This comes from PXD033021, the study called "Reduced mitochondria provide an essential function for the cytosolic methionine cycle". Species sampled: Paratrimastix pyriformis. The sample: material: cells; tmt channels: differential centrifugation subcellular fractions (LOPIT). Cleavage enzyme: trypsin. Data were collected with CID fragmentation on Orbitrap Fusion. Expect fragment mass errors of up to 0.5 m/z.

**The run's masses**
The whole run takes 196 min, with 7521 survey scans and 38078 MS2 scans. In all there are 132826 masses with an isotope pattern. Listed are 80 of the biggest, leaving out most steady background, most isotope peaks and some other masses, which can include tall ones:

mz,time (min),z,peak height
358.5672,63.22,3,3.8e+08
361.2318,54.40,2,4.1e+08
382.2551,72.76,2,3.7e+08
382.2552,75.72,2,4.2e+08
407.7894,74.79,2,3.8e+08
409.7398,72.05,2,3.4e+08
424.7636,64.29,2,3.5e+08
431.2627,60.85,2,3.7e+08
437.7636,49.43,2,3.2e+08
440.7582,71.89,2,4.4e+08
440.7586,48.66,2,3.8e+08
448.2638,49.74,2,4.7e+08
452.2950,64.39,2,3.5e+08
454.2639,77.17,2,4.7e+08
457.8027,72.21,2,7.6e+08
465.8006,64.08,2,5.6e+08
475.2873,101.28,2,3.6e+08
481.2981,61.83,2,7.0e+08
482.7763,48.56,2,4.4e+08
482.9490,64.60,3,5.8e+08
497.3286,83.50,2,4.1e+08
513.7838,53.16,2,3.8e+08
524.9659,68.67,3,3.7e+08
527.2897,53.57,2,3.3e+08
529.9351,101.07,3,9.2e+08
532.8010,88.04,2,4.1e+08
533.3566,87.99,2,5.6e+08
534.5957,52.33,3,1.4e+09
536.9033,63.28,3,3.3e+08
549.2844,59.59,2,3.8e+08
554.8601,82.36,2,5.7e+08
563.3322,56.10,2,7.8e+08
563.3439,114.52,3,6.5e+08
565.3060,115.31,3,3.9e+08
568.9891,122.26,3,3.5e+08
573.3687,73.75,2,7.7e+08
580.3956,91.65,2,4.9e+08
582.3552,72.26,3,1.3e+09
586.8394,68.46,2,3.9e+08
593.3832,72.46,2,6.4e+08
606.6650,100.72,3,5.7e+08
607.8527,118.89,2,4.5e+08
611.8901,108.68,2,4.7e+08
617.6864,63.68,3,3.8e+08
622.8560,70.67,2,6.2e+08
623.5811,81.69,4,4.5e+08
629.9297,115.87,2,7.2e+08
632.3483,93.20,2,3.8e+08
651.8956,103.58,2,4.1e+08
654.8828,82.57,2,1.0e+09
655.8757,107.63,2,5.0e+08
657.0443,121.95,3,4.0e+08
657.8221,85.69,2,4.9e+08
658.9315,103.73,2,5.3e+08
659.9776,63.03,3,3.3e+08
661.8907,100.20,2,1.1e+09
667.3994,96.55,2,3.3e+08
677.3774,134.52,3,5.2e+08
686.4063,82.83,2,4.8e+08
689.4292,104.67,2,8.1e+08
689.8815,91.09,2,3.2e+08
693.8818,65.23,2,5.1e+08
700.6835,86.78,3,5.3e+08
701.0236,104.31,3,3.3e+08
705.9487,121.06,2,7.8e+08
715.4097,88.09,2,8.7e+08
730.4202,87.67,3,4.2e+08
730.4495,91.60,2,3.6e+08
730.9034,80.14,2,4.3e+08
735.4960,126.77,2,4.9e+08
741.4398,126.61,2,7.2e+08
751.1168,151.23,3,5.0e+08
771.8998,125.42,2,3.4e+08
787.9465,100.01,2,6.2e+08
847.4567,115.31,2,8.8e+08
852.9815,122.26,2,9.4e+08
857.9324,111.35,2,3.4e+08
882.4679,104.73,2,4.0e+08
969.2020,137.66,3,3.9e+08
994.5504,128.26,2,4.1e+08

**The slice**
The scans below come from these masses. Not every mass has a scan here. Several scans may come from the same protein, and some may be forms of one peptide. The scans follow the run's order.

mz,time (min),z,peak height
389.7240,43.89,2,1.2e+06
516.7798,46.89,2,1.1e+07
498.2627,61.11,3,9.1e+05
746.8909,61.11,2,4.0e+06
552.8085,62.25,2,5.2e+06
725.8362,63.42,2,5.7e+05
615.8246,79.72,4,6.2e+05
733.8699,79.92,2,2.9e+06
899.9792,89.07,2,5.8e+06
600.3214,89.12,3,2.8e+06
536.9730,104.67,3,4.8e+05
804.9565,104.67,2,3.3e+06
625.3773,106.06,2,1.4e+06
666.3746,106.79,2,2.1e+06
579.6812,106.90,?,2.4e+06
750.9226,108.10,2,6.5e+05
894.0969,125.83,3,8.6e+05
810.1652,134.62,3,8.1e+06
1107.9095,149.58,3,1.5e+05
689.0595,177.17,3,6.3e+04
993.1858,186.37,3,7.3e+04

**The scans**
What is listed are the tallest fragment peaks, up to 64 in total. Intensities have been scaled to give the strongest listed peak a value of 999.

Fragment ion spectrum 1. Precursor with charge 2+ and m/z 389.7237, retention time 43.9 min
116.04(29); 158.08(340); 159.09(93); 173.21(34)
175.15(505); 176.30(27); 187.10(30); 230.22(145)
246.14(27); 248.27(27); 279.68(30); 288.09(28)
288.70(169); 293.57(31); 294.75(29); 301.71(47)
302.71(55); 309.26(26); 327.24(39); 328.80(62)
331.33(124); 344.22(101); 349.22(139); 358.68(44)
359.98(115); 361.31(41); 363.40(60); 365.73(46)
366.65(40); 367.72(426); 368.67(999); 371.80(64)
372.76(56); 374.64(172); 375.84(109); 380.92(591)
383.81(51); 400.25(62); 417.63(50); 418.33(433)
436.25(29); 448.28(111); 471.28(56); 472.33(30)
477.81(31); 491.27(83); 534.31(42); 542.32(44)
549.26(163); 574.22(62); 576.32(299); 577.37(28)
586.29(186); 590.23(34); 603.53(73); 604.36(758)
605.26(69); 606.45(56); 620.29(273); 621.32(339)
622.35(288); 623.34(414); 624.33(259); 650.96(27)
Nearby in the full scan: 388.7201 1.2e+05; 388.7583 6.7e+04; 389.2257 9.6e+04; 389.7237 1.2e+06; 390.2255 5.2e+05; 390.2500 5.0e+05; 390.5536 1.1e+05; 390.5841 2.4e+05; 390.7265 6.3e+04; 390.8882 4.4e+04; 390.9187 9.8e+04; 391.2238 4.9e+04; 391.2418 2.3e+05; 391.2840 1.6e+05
Ion assignments: no assignments
Suggested sequence: not identified

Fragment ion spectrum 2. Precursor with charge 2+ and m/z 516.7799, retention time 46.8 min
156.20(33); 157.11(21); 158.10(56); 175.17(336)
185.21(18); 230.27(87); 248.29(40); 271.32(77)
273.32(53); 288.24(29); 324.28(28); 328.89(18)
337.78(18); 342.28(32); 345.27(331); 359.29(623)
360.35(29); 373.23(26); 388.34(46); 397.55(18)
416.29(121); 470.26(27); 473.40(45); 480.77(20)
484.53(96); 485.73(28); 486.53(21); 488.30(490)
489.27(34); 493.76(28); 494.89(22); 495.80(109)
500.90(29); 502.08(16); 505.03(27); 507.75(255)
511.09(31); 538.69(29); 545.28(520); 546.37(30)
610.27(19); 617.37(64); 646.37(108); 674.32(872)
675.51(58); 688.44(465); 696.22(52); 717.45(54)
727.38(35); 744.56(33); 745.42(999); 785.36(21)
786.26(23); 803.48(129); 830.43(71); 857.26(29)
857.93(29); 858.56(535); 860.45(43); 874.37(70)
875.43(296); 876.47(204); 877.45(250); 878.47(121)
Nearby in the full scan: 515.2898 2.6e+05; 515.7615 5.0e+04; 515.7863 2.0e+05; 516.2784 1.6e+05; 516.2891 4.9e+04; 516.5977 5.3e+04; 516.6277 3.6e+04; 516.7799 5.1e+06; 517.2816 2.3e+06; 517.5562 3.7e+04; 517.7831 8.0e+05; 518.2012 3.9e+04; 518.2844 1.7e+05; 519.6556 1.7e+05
Ion assignments: 175.17 y1 +R | 288.24 y2 +I | 359.29 y3 +A | 488.30 y4 +E | 617.37 y5 +E | 688.44 y6 +A | 345.27 b1 +[TMT6plex]-D | 416.29 b2 +A | 545.28 b3 +E | 674.32 b4 +E | 745.42 b5 +A | 858.56 b6 +I | 158.10 y1-NH3 | 271.32 y2-NH3 | 342.28 y3-NH3 | 470.26 y4-H2O | 727.38 b5-H2O | 388.34 a2 | 646.37 a4 | 717.45 a5 | 507.75 prec-H2O^2 | 360.35 y3 isotope | 489.27 y4 isotope | 546.37 b3 isotope | 675.51 b4 isotope
Suggested sequence: [TMT6plex]-DAEEAIR
Posterior probability: 80%
Competing matches: [TMT6plex]-DAEEALR - 20%

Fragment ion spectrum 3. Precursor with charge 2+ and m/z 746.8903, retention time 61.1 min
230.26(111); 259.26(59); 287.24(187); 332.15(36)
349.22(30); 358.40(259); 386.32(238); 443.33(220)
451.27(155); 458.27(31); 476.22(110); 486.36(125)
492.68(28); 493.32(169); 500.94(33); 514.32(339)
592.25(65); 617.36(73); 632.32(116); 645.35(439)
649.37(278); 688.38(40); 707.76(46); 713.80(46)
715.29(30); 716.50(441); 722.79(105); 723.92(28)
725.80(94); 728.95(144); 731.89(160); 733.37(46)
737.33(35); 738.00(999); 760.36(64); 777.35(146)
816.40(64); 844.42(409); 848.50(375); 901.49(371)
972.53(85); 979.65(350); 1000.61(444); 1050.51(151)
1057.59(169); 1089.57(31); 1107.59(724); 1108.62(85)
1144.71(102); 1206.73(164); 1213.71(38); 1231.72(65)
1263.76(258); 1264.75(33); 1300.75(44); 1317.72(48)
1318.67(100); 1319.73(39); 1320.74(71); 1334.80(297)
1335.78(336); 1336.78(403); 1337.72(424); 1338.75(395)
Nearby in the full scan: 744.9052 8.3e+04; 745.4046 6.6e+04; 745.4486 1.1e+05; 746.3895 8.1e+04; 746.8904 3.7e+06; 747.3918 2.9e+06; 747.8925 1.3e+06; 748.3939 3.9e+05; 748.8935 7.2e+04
Ion assignments: 349.22 y3 +SSR | 493.32 y5 +GS | 592.25 y6 +V | 649.37 y7 +G | 777.35 y8 +Q | 848.50 y9 +A | 979.65 y10 +M | 1050.51 y11 +A | 1107.59 y12 +G | 1206.73 y13 +V | 287.24 b1 +[TMT6plex]-G | 386.32 b2 +V | 443.33 b3 +G | 514.32 b4 +A | 645.35 b5 +M | 716.50 b6 +A | 844.42 b7 +Q | 901.49 b8 +G | 1000.61 b9 +V | 1057.59 b10 +G | 1144.71 b11 +S | 1231.72 b12 +S | 1318.67 b13 +S | 332.15 y3-NH3 | 476.22 y5-NH3 | 632.32 y7-NH3 | 760.36 y8-NH3 | 1089.57 y12-H2O | 1213.71 b12-H2O | 1300.75 b13-H2O | 259.26 a1 | 358.40 a2 | 486.36 a4 | 617.36 a5 | 688.38 a6 | 738.00 prec-H2O^2 | 1108.62 y12 isotope | 1319.73 b13 isotope
Suggested sequence: [TMT6plex]-GVGAMAQGVGSSSR
Posterior probability: 99%

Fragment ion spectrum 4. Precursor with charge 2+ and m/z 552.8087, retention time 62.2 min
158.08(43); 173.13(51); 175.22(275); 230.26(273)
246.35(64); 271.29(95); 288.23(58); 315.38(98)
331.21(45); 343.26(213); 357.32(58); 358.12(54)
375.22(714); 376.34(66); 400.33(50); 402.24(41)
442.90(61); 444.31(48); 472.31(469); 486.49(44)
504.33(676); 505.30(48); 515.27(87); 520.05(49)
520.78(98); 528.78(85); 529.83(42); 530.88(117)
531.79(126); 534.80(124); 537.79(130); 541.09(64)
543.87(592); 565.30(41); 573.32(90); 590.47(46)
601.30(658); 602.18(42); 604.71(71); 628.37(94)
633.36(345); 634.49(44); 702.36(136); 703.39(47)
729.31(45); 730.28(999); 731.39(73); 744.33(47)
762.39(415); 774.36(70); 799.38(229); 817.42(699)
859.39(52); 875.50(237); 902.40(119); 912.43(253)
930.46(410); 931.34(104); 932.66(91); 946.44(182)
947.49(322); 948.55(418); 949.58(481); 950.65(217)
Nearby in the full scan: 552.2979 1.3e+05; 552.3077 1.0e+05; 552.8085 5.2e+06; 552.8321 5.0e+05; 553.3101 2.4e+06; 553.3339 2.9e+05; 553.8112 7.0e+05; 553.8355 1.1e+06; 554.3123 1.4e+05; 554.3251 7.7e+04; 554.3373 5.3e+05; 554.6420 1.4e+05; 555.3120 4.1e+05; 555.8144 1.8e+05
Ion assignments: 175.22 y1 +R | 288.23 y2 +I | 375.22 y3 +S | 504.33 y4 +E | 633.36 y5 +E | 762.39 y6 +E | 343.26 b1 +[TMT6plex]-L | 472.31 b2 +E | 601.30 b3 +E | 730.28 b4 +E | 817.42 b5 +S | 930.46 b6 +I | 158.08 y1-NH3 | 271.29 y2-NH3 | 357.32 y3-H2O | 744.33 y6-H2O | 799.38 b5-H2O | 912.43 b6-H2O | 315.38 a1 | 444.31 a2 | 573.32 a3 | 702.36 a4 | 543.87 prec-H2O^2 | 376.34 y3 isotope | 505.30 y4 isotope | 602.18 b3 isotope | 634.49 y5 isotope | 731.39 b4 isotope | 931.34 b6 isotope
Suggested sequence: [TMT6plex]-LEEESIR
Posterior probability: 90%

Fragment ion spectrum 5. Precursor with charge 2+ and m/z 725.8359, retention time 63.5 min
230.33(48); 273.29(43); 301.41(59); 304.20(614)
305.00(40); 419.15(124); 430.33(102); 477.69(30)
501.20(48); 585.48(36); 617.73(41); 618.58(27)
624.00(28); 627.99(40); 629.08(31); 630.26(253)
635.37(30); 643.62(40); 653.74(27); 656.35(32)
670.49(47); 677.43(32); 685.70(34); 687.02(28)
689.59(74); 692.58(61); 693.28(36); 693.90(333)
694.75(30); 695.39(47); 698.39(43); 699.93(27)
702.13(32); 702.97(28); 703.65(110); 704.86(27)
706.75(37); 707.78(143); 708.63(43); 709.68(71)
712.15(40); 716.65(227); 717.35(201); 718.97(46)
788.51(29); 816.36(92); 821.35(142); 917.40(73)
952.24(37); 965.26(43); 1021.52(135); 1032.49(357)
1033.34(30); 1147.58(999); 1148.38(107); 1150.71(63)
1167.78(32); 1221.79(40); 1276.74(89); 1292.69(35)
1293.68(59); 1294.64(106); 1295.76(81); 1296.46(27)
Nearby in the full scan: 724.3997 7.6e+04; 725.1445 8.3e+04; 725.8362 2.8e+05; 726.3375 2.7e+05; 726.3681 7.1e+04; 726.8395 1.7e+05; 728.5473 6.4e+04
Ion assignments: 304.20 y2 +ER | 419.15 y3 +D | 635.37 y5 +TD | 821.35 y6 +W | 1021.52 y8 +AE | 301.41 b1 +[TMT6plex]-A | 430.33 b2 +E | 501.20 b3 +A | 630.26 b4 +E | 816.36 b5 +W | 917.40 b6 +T | 1032.49 b7 +D | 1147.58 b8 +D | 1276.74 b9 +E | 273.29 a1 | 716.65 prec-H2O^2 | 1033.34 b7 isotope
Suggested sequence: [TMT6plex]-AEAEWTDDER
Posterior probability: 99%

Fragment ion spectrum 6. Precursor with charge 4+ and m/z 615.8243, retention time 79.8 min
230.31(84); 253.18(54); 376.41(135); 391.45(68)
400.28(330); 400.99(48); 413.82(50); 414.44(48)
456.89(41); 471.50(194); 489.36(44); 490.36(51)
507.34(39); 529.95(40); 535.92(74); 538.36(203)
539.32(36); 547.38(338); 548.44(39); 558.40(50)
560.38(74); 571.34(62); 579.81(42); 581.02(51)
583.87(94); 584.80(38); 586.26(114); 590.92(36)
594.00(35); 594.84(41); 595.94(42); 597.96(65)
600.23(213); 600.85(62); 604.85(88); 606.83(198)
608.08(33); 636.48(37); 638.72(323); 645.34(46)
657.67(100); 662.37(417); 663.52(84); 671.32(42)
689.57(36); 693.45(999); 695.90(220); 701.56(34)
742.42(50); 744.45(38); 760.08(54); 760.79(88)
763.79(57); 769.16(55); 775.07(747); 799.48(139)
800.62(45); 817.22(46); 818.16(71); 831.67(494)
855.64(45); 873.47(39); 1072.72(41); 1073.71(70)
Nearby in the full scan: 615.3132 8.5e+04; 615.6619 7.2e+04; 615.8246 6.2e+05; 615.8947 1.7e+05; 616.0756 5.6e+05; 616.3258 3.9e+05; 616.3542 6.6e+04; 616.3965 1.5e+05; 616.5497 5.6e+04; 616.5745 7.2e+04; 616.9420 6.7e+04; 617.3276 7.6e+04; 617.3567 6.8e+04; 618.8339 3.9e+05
Ion assignments: 376.41 y1 +K[TMT6plex] | 490.36 y2 +N | 547.38 y3 +G | 662.37 y4 +D | 799.48 y5 +H | 400.28 y5^2 | 538.36 y7^2 +YI | 595.94 y8^2 +D | 760.79 y11^2 +ETV | 818.16 y12^2 +D | 471.50 b6^2 | 586.26 b8^2 +ET | 693.45 b10^2 +VD | 775.07 b11^2 +Y | 831.67 b12^2 +I | 638.72 b14^3 +HD | 657.67 b15^3 +G | 695.90 y10^2 or b16^3 | 548.44 y3 isotope | 663.52 y4 isotope | 800.62 y5 isotope
Suggested sequence: [TMT6plex]-RPTLEDETVDYIHDGNK[TMT6plex]
Posterior probability: 99%

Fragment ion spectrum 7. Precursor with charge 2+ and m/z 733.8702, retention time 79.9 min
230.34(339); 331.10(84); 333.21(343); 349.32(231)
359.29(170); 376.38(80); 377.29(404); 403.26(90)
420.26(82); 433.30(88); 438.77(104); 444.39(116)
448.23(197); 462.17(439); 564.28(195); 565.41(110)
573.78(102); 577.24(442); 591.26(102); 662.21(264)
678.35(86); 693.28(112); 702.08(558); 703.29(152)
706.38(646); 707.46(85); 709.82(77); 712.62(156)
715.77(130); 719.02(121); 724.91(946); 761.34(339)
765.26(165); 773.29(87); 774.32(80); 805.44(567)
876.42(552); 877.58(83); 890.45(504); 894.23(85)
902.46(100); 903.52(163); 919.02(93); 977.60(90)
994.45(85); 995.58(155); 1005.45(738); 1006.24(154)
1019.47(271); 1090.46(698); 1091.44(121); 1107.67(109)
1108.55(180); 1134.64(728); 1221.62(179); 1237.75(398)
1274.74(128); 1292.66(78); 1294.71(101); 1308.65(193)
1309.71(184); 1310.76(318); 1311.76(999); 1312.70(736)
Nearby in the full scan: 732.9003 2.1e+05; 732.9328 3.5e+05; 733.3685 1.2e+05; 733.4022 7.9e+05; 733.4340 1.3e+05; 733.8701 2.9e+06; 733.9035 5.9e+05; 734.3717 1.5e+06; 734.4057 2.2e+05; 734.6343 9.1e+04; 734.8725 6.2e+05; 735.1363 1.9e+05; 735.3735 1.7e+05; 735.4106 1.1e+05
Ion assignments: 333.21 y3 +SAR | 462.17 y4 +E | 591.26 y5 +E | 662.21 y6 +A | 761.34 y7 +V | 890.45 y8 +E | 1019.47 y9 +E | 1090.46 y10 +A | 377.29 b1 +[TMT6plex]-F | 448.23 b2 +A | 577.24 b3 +E | 706.38 b4 +E | 805.44 b5 +V | 876.42 b6 +A | 1005.45 b7 +E | 1134.64 b8 +E | 1221.62 b9 +S | 1292.66 b10 +A | 349.32 a1 | 420.26 a2 | 678.35 a4 | 724.91 prec-H2O^2 | 707.46 b4 isotope | 877.58 b6 isotope | 1091.44 y10 isotope
Suggested sequence: [TMT6plex]-FAEEVAEESAR
Posterior probability: 99%

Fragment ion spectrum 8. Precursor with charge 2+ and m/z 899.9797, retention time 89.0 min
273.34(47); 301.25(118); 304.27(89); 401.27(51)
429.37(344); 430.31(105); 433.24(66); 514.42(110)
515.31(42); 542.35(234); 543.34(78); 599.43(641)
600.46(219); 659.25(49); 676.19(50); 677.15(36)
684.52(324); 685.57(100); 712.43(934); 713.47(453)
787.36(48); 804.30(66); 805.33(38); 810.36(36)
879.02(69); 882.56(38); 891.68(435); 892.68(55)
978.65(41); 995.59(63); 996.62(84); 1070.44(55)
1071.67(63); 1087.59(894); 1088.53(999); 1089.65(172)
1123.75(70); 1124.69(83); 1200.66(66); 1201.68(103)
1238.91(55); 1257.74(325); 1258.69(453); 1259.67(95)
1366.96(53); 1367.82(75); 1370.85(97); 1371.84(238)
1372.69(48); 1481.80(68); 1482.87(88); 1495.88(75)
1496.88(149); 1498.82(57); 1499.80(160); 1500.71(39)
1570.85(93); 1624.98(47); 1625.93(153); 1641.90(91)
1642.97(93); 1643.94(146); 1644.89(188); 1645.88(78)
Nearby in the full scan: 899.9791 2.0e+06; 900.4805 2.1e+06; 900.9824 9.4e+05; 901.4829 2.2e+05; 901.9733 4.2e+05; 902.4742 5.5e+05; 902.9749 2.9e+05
Ion assignments: 304.27 y2 +ER | 433.24 y3 +E | 804.30 y6 +QNE | 1087.59 y9 +PSV | 1200.66 y10 +L | 1257.74 y11 +G | 1370.85 y12 +L | 1498.82 y13 +Q | 301.25 b1 +[TMT6plex]-A | 429.37 b2 +Q | 542.35 b3 +L | 599.43 b4 +G | 712.43 b5 +L | 995.59 b8 +PSV | 1123.75 b9 +Q | 1366.96 b11 +NE | 1495.88 b12 +E | 1624.98 b13 +E | 659.25 y5-NH3 | 787.36 y6-NH3 | 1070.44 y9-NH3 | 1481.80 y13-NH3 | 978.65 b8-NH3 | 273.34 a1 | 401.27 a2 | 514.42 a3 | 684.52 a5 | 430.31 b2 isotope | 543.34 b3 isotope | 600.46 b4 isotope | 713.47 b5 isotope | 805.33 y6 isotope
Suggested sequence: [TMT6plex]-AQLGLPSVQNEEER
Posterior probability: 99%

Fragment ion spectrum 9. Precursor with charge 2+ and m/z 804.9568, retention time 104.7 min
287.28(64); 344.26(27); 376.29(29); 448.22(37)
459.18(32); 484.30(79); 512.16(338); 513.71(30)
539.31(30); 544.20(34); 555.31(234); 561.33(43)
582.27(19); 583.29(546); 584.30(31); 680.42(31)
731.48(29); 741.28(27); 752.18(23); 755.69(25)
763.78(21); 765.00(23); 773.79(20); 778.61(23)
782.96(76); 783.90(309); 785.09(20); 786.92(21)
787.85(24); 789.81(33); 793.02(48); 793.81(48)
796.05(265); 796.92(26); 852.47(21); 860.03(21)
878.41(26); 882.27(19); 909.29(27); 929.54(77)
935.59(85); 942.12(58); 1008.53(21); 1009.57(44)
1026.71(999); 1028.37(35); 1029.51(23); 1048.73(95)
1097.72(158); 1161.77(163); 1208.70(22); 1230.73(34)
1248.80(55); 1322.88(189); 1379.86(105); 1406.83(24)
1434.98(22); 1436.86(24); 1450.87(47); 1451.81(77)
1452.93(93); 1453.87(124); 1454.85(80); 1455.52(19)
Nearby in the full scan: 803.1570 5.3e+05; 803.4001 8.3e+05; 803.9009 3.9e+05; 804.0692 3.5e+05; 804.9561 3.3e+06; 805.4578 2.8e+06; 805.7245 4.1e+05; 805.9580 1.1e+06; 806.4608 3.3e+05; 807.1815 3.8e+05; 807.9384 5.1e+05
Ion assignments: 448.22 y3 +SWR | 561.33 y4 +I | 731.48 y6 +GI | 929.54 y8 +PT | 1026.71 y9 +P | 1097.72 y10 +A | 1322.88 y12 +PQ | 287.28 b1 +[TMT6plex]-G | 512.16 b3 +PQ | 583.29 b4 +A | 680.42 b5 +P | 878.41 b7 +PT | 935.59 b8 +G | 1048.73 b9 +I | 1161.77 b10 +I | 1248.80 b11 +S | 1434.98 b12 +W | 344.26 y2-NH3 | 1008.53 y9-H2O | 1009.57 y9-NH3 | 1208.70 y11-NH3 | 1230.73 b11-H2O | 484.30 a3 | 555.31 a4 | 1406.83 a12 | 796.05 prec-H2O^2 | 584.30 b4 isotope
Suggested sequence: [TMT6plex]-GPQAPPTGIISWR
Posterior probability: 99%

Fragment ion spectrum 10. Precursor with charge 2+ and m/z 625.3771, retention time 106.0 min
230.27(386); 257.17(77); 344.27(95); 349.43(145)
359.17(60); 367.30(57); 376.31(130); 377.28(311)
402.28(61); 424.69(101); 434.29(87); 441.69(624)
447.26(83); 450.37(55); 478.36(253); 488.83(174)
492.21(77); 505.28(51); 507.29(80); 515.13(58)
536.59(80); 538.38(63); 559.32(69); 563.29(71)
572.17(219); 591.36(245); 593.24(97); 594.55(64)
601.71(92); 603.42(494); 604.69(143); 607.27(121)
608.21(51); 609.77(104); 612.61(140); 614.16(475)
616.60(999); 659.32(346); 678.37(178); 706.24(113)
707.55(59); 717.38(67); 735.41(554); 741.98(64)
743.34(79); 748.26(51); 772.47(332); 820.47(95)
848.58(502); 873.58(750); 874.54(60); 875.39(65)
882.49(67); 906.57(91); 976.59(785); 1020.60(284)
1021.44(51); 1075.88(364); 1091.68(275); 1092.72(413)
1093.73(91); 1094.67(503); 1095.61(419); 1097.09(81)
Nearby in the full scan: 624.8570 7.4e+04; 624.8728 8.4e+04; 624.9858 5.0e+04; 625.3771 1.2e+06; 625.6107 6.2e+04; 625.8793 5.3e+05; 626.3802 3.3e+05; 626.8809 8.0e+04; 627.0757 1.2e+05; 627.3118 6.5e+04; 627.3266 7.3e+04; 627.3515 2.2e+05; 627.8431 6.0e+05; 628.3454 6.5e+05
Ion assignments: 402.28 y3 +QVR | 659.32 y6 +SGI | 772.47 y7 +L | 873.58 y8 +T | 377.28 b1 +[TMT6plex]-F | 478.36 b2 +T | 591.36 b3 +L | 678.37 b4 +S | 735.41 b5 +G | 848.58 b6 +I | 976.59 b7 +Q | 257.17 y2-NH3 | 717.38 b5-H2O | 450.37 a2 | 563.29 a3 | 616.60 prec-H2O^2 | 874.54 y8 isotope
Suggested sequence: [TMT6plex]-FTLSGIQVR
Posterior probability: 99%

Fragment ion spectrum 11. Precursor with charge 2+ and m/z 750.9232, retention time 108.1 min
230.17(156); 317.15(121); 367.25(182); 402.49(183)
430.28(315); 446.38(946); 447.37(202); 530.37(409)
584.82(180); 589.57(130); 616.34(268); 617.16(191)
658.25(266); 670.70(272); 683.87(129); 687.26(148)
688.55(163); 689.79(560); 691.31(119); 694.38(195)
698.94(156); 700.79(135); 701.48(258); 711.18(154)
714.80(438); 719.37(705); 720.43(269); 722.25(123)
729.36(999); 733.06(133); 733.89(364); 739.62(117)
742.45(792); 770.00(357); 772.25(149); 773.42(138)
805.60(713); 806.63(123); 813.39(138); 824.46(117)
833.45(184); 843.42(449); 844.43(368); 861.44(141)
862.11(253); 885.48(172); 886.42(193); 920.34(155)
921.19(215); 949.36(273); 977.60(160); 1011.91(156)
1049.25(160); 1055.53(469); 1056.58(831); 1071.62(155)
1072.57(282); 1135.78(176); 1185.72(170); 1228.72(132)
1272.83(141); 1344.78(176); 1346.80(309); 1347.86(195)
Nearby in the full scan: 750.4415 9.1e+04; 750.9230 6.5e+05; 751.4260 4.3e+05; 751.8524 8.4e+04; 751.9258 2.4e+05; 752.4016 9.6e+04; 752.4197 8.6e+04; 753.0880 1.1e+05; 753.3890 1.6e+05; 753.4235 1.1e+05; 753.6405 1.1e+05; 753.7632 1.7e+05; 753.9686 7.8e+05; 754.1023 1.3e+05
Ion assignments: 446.38 y4 | 658.25 y6 +PD | 772.25 y7 +N | 885.48 y8 +L | 1071.62 y9 +W | 317.15 b1 +[TMT6plex]-S | 430.28 b2 +L | 616.34 b3 +W | 729.36 b4 +L | 843.42 b5 +N | 1055.53 b7 +PD | 701.48 a4 | 447.37 y4 isotope
Suggested sequence: [TMT6plex]-SLWLNPDATVR
Posterior probability: 99%

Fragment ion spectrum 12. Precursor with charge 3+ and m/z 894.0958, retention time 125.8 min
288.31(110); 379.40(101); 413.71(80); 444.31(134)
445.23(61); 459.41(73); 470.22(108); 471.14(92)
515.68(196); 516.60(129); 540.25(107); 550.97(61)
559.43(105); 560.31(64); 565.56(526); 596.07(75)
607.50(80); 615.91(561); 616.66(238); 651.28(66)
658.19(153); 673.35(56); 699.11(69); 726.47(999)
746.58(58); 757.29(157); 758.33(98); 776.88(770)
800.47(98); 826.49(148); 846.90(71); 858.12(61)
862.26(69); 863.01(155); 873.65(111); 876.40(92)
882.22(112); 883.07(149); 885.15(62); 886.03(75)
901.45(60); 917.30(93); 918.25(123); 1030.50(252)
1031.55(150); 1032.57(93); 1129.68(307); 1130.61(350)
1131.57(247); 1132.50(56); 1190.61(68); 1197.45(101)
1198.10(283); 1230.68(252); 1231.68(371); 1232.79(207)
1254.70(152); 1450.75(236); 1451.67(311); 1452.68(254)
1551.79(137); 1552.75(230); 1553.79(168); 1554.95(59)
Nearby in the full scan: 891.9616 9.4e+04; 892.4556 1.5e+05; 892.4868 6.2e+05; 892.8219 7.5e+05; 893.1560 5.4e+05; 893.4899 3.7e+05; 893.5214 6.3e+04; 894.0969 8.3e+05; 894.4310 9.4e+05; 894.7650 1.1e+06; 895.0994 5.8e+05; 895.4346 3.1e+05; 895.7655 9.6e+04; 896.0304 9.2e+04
Ion assignments: 288.31 y2 +IR | 444.31 y4 +GV | 559.43 y5 +D | 901.45 y9 | 1190.61 y11 +C[Carbamidomethyl]E | 596.07 y11^2 | 1450.75 y13 +PY | 1551.79 y14 +T | 658.19 b5 | 757.29 b6 +V | 379.40 b6^2 | 917.30 b7 +C[Carbamidomethyl] | 459.41 b7^2 | 1129.68 b9 +LV | 565.56 b9^2 | 1230.68 b10 +T | 615.91 b10^2 | 873.65 y16-H2O^2 | 470.22 a4 | 515.68 y10^2 or b8^2 | 1030.50 y10 or b8 | 1197.45 y22^2 or b21^2 | 758.33 b6 isotope
Suggested sequence: [TMT6plex]-GGPGC[Carbamidomethyl]VC[Carbamidomethyl]LVTPYC[Carbamidomethyl]EGGDLDGVIR
Posterior probability: 99%

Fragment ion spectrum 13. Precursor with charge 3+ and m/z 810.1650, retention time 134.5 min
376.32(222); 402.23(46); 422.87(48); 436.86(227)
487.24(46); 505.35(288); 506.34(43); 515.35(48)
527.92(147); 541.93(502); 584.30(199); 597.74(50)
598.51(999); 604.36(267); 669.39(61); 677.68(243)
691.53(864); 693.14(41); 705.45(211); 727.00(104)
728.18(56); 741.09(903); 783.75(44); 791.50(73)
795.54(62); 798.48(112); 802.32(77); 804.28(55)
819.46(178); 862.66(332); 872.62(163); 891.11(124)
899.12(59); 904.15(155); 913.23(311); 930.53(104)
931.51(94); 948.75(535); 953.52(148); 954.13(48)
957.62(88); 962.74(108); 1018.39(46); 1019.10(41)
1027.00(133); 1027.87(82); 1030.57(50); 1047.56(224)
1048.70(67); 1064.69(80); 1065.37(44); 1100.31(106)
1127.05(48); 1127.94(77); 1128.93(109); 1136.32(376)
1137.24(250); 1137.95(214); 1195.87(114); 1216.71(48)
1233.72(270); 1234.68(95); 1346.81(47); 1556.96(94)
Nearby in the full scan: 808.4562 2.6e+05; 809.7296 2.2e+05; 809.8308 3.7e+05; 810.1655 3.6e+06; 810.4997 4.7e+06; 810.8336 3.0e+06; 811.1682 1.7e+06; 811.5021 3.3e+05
Ion assignments: 376.32 y1 +K[TMT6plex] | 505.35 y2 +E | 604.36 y3 +V | 705.45 y4 +T | 819.46 y5 +N | 1047.56 y7 +VE | 1233.72 y8 +W | 1346.81 y9 +I | 1556.96 y11 +PL | 957.62 y12^2 +K[TMT6plex] | 402.23 b2 +[TMT6plex]-AT | 515.35 b3 +L | 872.62 b4 +K[TMT6plex] | 436.86 b4^2 | 541.93 b6^2 +PL | 1195.87 b7 +I | 598.51 b7^2 | 691.53 b8^2 +W | 741.09 b9^2 +V | 862.66 b11^2 +EN | 913.23 b12^2 +T | 962.74 b13^2 +V | 1027.00 b14^2 +E | 930.53 y6-H2O | 1030.57 y7-NH3 | 1216.71 y8-NH3 | 904.15 b12-H2O^2 | 953.52 b13-H2O^2 | 948.75 y12-H2O^2 or y6 | 804.28 prec-H2O^3 | 506.34 y2 isotope | 1048.70 y7 isotope | 1234.68 y8 isotope
Suggested sequence: [TMT6plex]-ATLK[TMT6plex]PLIWVENTVEK[TMT6plex]
Posterior probability: 99%

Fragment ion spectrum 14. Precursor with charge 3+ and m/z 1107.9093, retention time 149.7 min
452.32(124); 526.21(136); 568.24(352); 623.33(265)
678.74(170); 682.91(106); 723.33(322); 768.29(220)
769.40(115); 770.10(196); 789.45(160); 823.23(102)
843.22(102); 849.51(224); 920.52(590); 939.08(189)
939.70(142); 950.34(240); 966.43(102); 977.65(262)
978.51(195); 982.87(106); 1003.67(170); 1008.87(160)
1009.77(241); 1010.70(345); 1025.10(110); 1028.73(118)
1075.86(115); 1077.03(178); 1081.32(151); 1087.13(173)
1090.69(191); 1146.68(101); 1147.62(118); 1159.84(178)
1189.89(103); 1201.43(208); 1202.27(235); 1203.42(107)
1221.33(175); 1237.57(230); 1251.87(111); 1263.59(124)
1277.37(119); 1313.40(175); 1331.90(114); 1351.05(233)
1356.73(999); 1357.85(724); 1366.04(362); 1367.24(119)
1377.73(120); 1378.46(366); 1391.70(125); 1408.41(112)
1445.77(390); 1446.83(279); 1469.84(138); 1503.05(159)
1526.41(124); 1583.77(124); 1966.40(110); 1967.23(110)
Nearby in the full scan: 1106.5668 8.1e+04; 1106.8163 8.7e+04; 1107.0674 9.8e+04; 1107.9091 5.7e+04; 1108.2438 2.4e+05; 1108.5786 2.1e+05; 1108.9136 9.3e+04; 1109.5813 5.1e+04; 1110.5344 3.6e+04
Ion assignments: 568.24 y5 | 768.29 y7 +AE | 1009.77 y9 +QL | 1146.68 y10 +H | 1356.73 y12 +PL | 1469.84 y13 +I | 1237.57 y22^2 | 623.33 b3 +[TMT6plex]-YDD | 849.51 b5 +LL | 920.52 b6 +A | 977.65 b7 +G | 1331.90 b10 +PEQ | 1445.77 b11 +N | 723.33 b11^2 | 1221.33 b19^2 | 1313.40 b21^2 +LA | 1377.73 b22^2 +E | 939.08 y16^2 or y25^3 | 769.40 y7 isotope | 978.51 b7 isotope | 1357.85 y12 isotope | 1446.83 b11 isotope
Suggested sequence: [TMT6plex]-YDDLLAGPEQNPFYIPLHQLAEPAQPR
Posterior probability: 99%

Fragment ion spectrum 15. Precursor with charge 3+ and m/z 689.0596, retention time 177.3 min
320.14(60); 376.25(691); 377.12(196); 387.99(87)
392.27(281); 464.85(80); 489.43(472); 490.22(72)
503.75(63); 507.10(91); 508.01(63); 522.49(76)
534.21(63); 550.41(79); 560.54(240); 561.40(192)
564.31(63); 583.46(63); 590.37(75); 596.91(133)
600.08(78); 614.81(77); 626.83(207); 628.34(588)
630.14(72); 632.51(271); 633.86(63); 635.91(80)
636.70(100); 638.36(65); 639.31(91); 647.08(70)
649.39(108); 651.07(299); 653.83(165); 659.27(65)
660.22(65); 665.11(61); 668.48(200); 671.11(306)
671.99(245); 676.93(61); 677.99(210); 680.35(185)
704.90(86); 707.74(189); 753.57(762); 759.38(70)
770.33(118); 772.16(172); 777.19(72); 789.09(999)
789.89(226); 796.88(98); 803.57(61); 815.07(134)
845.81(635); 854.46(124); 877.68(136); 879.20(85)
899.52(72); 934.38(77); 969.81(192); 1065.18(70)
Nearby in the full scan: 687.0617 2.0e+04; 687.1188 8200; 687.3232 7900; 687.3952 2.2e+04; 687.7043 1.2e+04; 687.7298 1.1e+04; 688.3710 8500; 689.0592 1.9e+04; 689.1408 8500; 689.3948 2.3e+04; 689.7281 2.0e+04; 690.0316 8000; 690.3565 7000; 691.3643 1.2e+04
Ion assignments: 376.25 y1 +K[TMT6plex] | 489.43 y2 +I | 560.54 y3 +A | 854.46 y12^2 | 877.68 b5 | 596.91 b7^2 +WE | 632.51 b8^2 +A | 753.57 b10^2 +LE | 789.09 b11^2 +A | 845.81 b12^2 +I | 377.12 y1 isotope
Suggested sequence: [TMT6plex]-EEYLLWEALEAIK[TMT6plex]
Posterior probability: 75%

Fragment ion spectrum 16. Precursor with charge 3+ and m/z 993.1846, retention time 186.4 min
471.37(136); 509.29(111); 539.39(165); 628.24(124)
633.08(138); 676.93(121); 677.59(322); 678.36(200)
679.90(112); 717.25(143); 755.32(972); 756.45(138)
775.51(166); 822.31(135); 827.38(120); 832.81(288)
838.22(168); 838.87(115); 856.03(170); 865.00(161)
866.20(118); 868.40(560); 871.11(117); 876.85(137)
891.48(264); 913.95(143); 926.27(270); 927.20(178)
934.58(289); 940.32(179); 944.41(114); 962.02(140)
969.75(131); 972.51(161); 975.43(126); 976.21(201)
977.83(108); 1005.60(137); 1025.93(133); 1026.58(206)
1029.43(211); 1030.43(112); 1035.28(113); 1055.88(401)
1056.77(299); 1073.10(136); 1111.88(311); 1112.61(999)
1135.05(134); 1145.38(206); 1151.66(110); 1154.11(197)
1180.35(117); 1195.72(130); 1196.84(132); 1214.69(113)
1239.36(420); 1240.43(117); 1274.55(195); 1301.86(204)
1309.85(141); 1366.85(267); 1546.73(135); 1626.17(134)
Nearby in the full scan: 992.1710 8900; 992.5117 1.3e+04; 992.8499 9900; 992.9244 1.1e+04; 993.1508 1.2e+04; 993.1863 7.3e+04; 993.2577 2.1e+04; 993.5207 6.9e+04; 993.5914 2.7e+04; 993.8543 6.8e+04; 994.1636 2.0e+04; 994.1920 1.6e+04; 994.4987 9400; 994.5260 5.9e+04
Ion assignments: no assignments
Suggested sequence: no confident match

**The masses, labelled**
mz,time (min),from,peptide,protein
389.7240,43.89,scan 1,not assigned,-
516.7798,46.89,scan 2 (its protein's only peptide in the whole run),[TMT6plex]-DAEEAIR (I or L uncertain),Serine/arginine-rich splicing factor RS2Z32 (A0ABQ8U912) (rests on one peptide)
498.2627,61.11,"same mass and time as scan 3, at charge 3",[TMT6plex]-GVGAMAQGVGSSSR,Adaptor protein complex 1 (AP-1) (A0ABQ8UMI6)
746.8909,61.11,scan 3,[TMT6plex]-GVGAMAQGVGSSSR,Adaptor protein complex 1 (AP-1) (A0ABQ8UMI6)
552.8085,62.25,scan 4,[TMT6plex]-LEEESIR,Adaptor protein complex 1 (AP-1) (A0ABQ8UMI6)
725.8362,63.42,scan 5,[TMT6plex]-AEAEWTDDER,ERAP1-like C-terminal domain (A0ABQ8UEW7)
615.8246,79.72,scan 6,[TMT6plex]-RPTLEDETVDYIHDGNK[TMT6plex],Pre-mRNA-splicing factor SYF2 (A0ABQ8UQC1)
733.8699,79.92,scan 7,[TMT6plex]-FAEEVAEESAR,Pre-mRNA-splicing factor SYF2 (A0ABQ8UQC1)
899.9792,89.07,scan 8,[TMT6plex]-AQLGLPSVQNEEER,Adaptor protein complex 1 (AP-1) (A0ABQ8UMI6)
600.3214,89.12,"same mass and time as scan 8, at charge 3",[TMT6plex]-AQLGLPSVQNEEER,Adaptor protein complex 1 (AP-1) (A0ABQ8UMI6)
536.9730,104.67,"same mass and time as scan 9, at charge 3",[TMT6plex]-GPQAPPTGIISWR,Adaptor protein complex 1 (AP-1) (A0ABQ8UMI6)
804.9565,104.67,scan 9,[TMT6plex]-GPQAPPTGIISWR,Adaptor protein complex 1 (AP-1) (A0ABQ8UMI6)
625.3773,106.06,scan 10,[TMT6plex]-FTLSGIQVR,Adaptor protein complex 1 (AP-1) (A0ABQ8UMI6)
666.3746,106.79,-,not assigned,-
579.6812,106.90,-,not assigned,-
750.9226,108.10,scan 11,[TMT6plex]-SLWLNPDATVR,Pre-mRNA-splicing factor SYF2 (A0ABQ8UQC1)
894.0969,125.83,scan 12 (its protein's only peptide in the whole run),[TMT6plex]-GGPGC[Carbamidomethyl]VC[Carbamidomethyl]LVTPYC[Carbamidomethyl]EGGDLDGVIR,a variant or close relative of Protein kinase domain-containing protein (A0ABQ8UBS8) (rests on one peptide)
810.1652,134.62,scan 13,[TMT6plex]-ATLK[TMT6plex]PLIWVENTVEK[TMT6plex],Adaptor protein complex 1 (AP-1) (A0ABQ8UMI6)
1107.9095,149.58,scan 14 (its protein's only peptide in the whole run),[TMT6plex]-YDDLLAGPEQNPFYIPLHQLAEPAQPR,COMPASS component SWD1 (A0ABQ8UPU0) (rests on one peptide)
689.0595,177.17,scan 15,[TMT6plex]-EEYLLWEALEAIK[TMT6plex] (uncertain),"ERAP1-like C-terminal domain (A0ABQ8UEW7), if the peptide is right"
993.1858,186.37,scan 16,not assigned,-

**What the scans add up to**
- Scans 3, 4, 8, 9, 10 and 13: 6 peptides of Adaptor protein complex 1 (AP-1) (PAPYR_3422, A0ABQ8UMI6). These scans cover residues 97-103, 148-160, 283-297, 370-383, 398-406 and 459-472 of its 474 residues.
- Scans 6, 7 and 11: 3 peptides of Pre-mRNA-splicing factor SYF2 (PAPYR_4133, A0ABQ8UQC1). These scans cover residues 36-46, 203-213 and 283-299 of its 326 residues.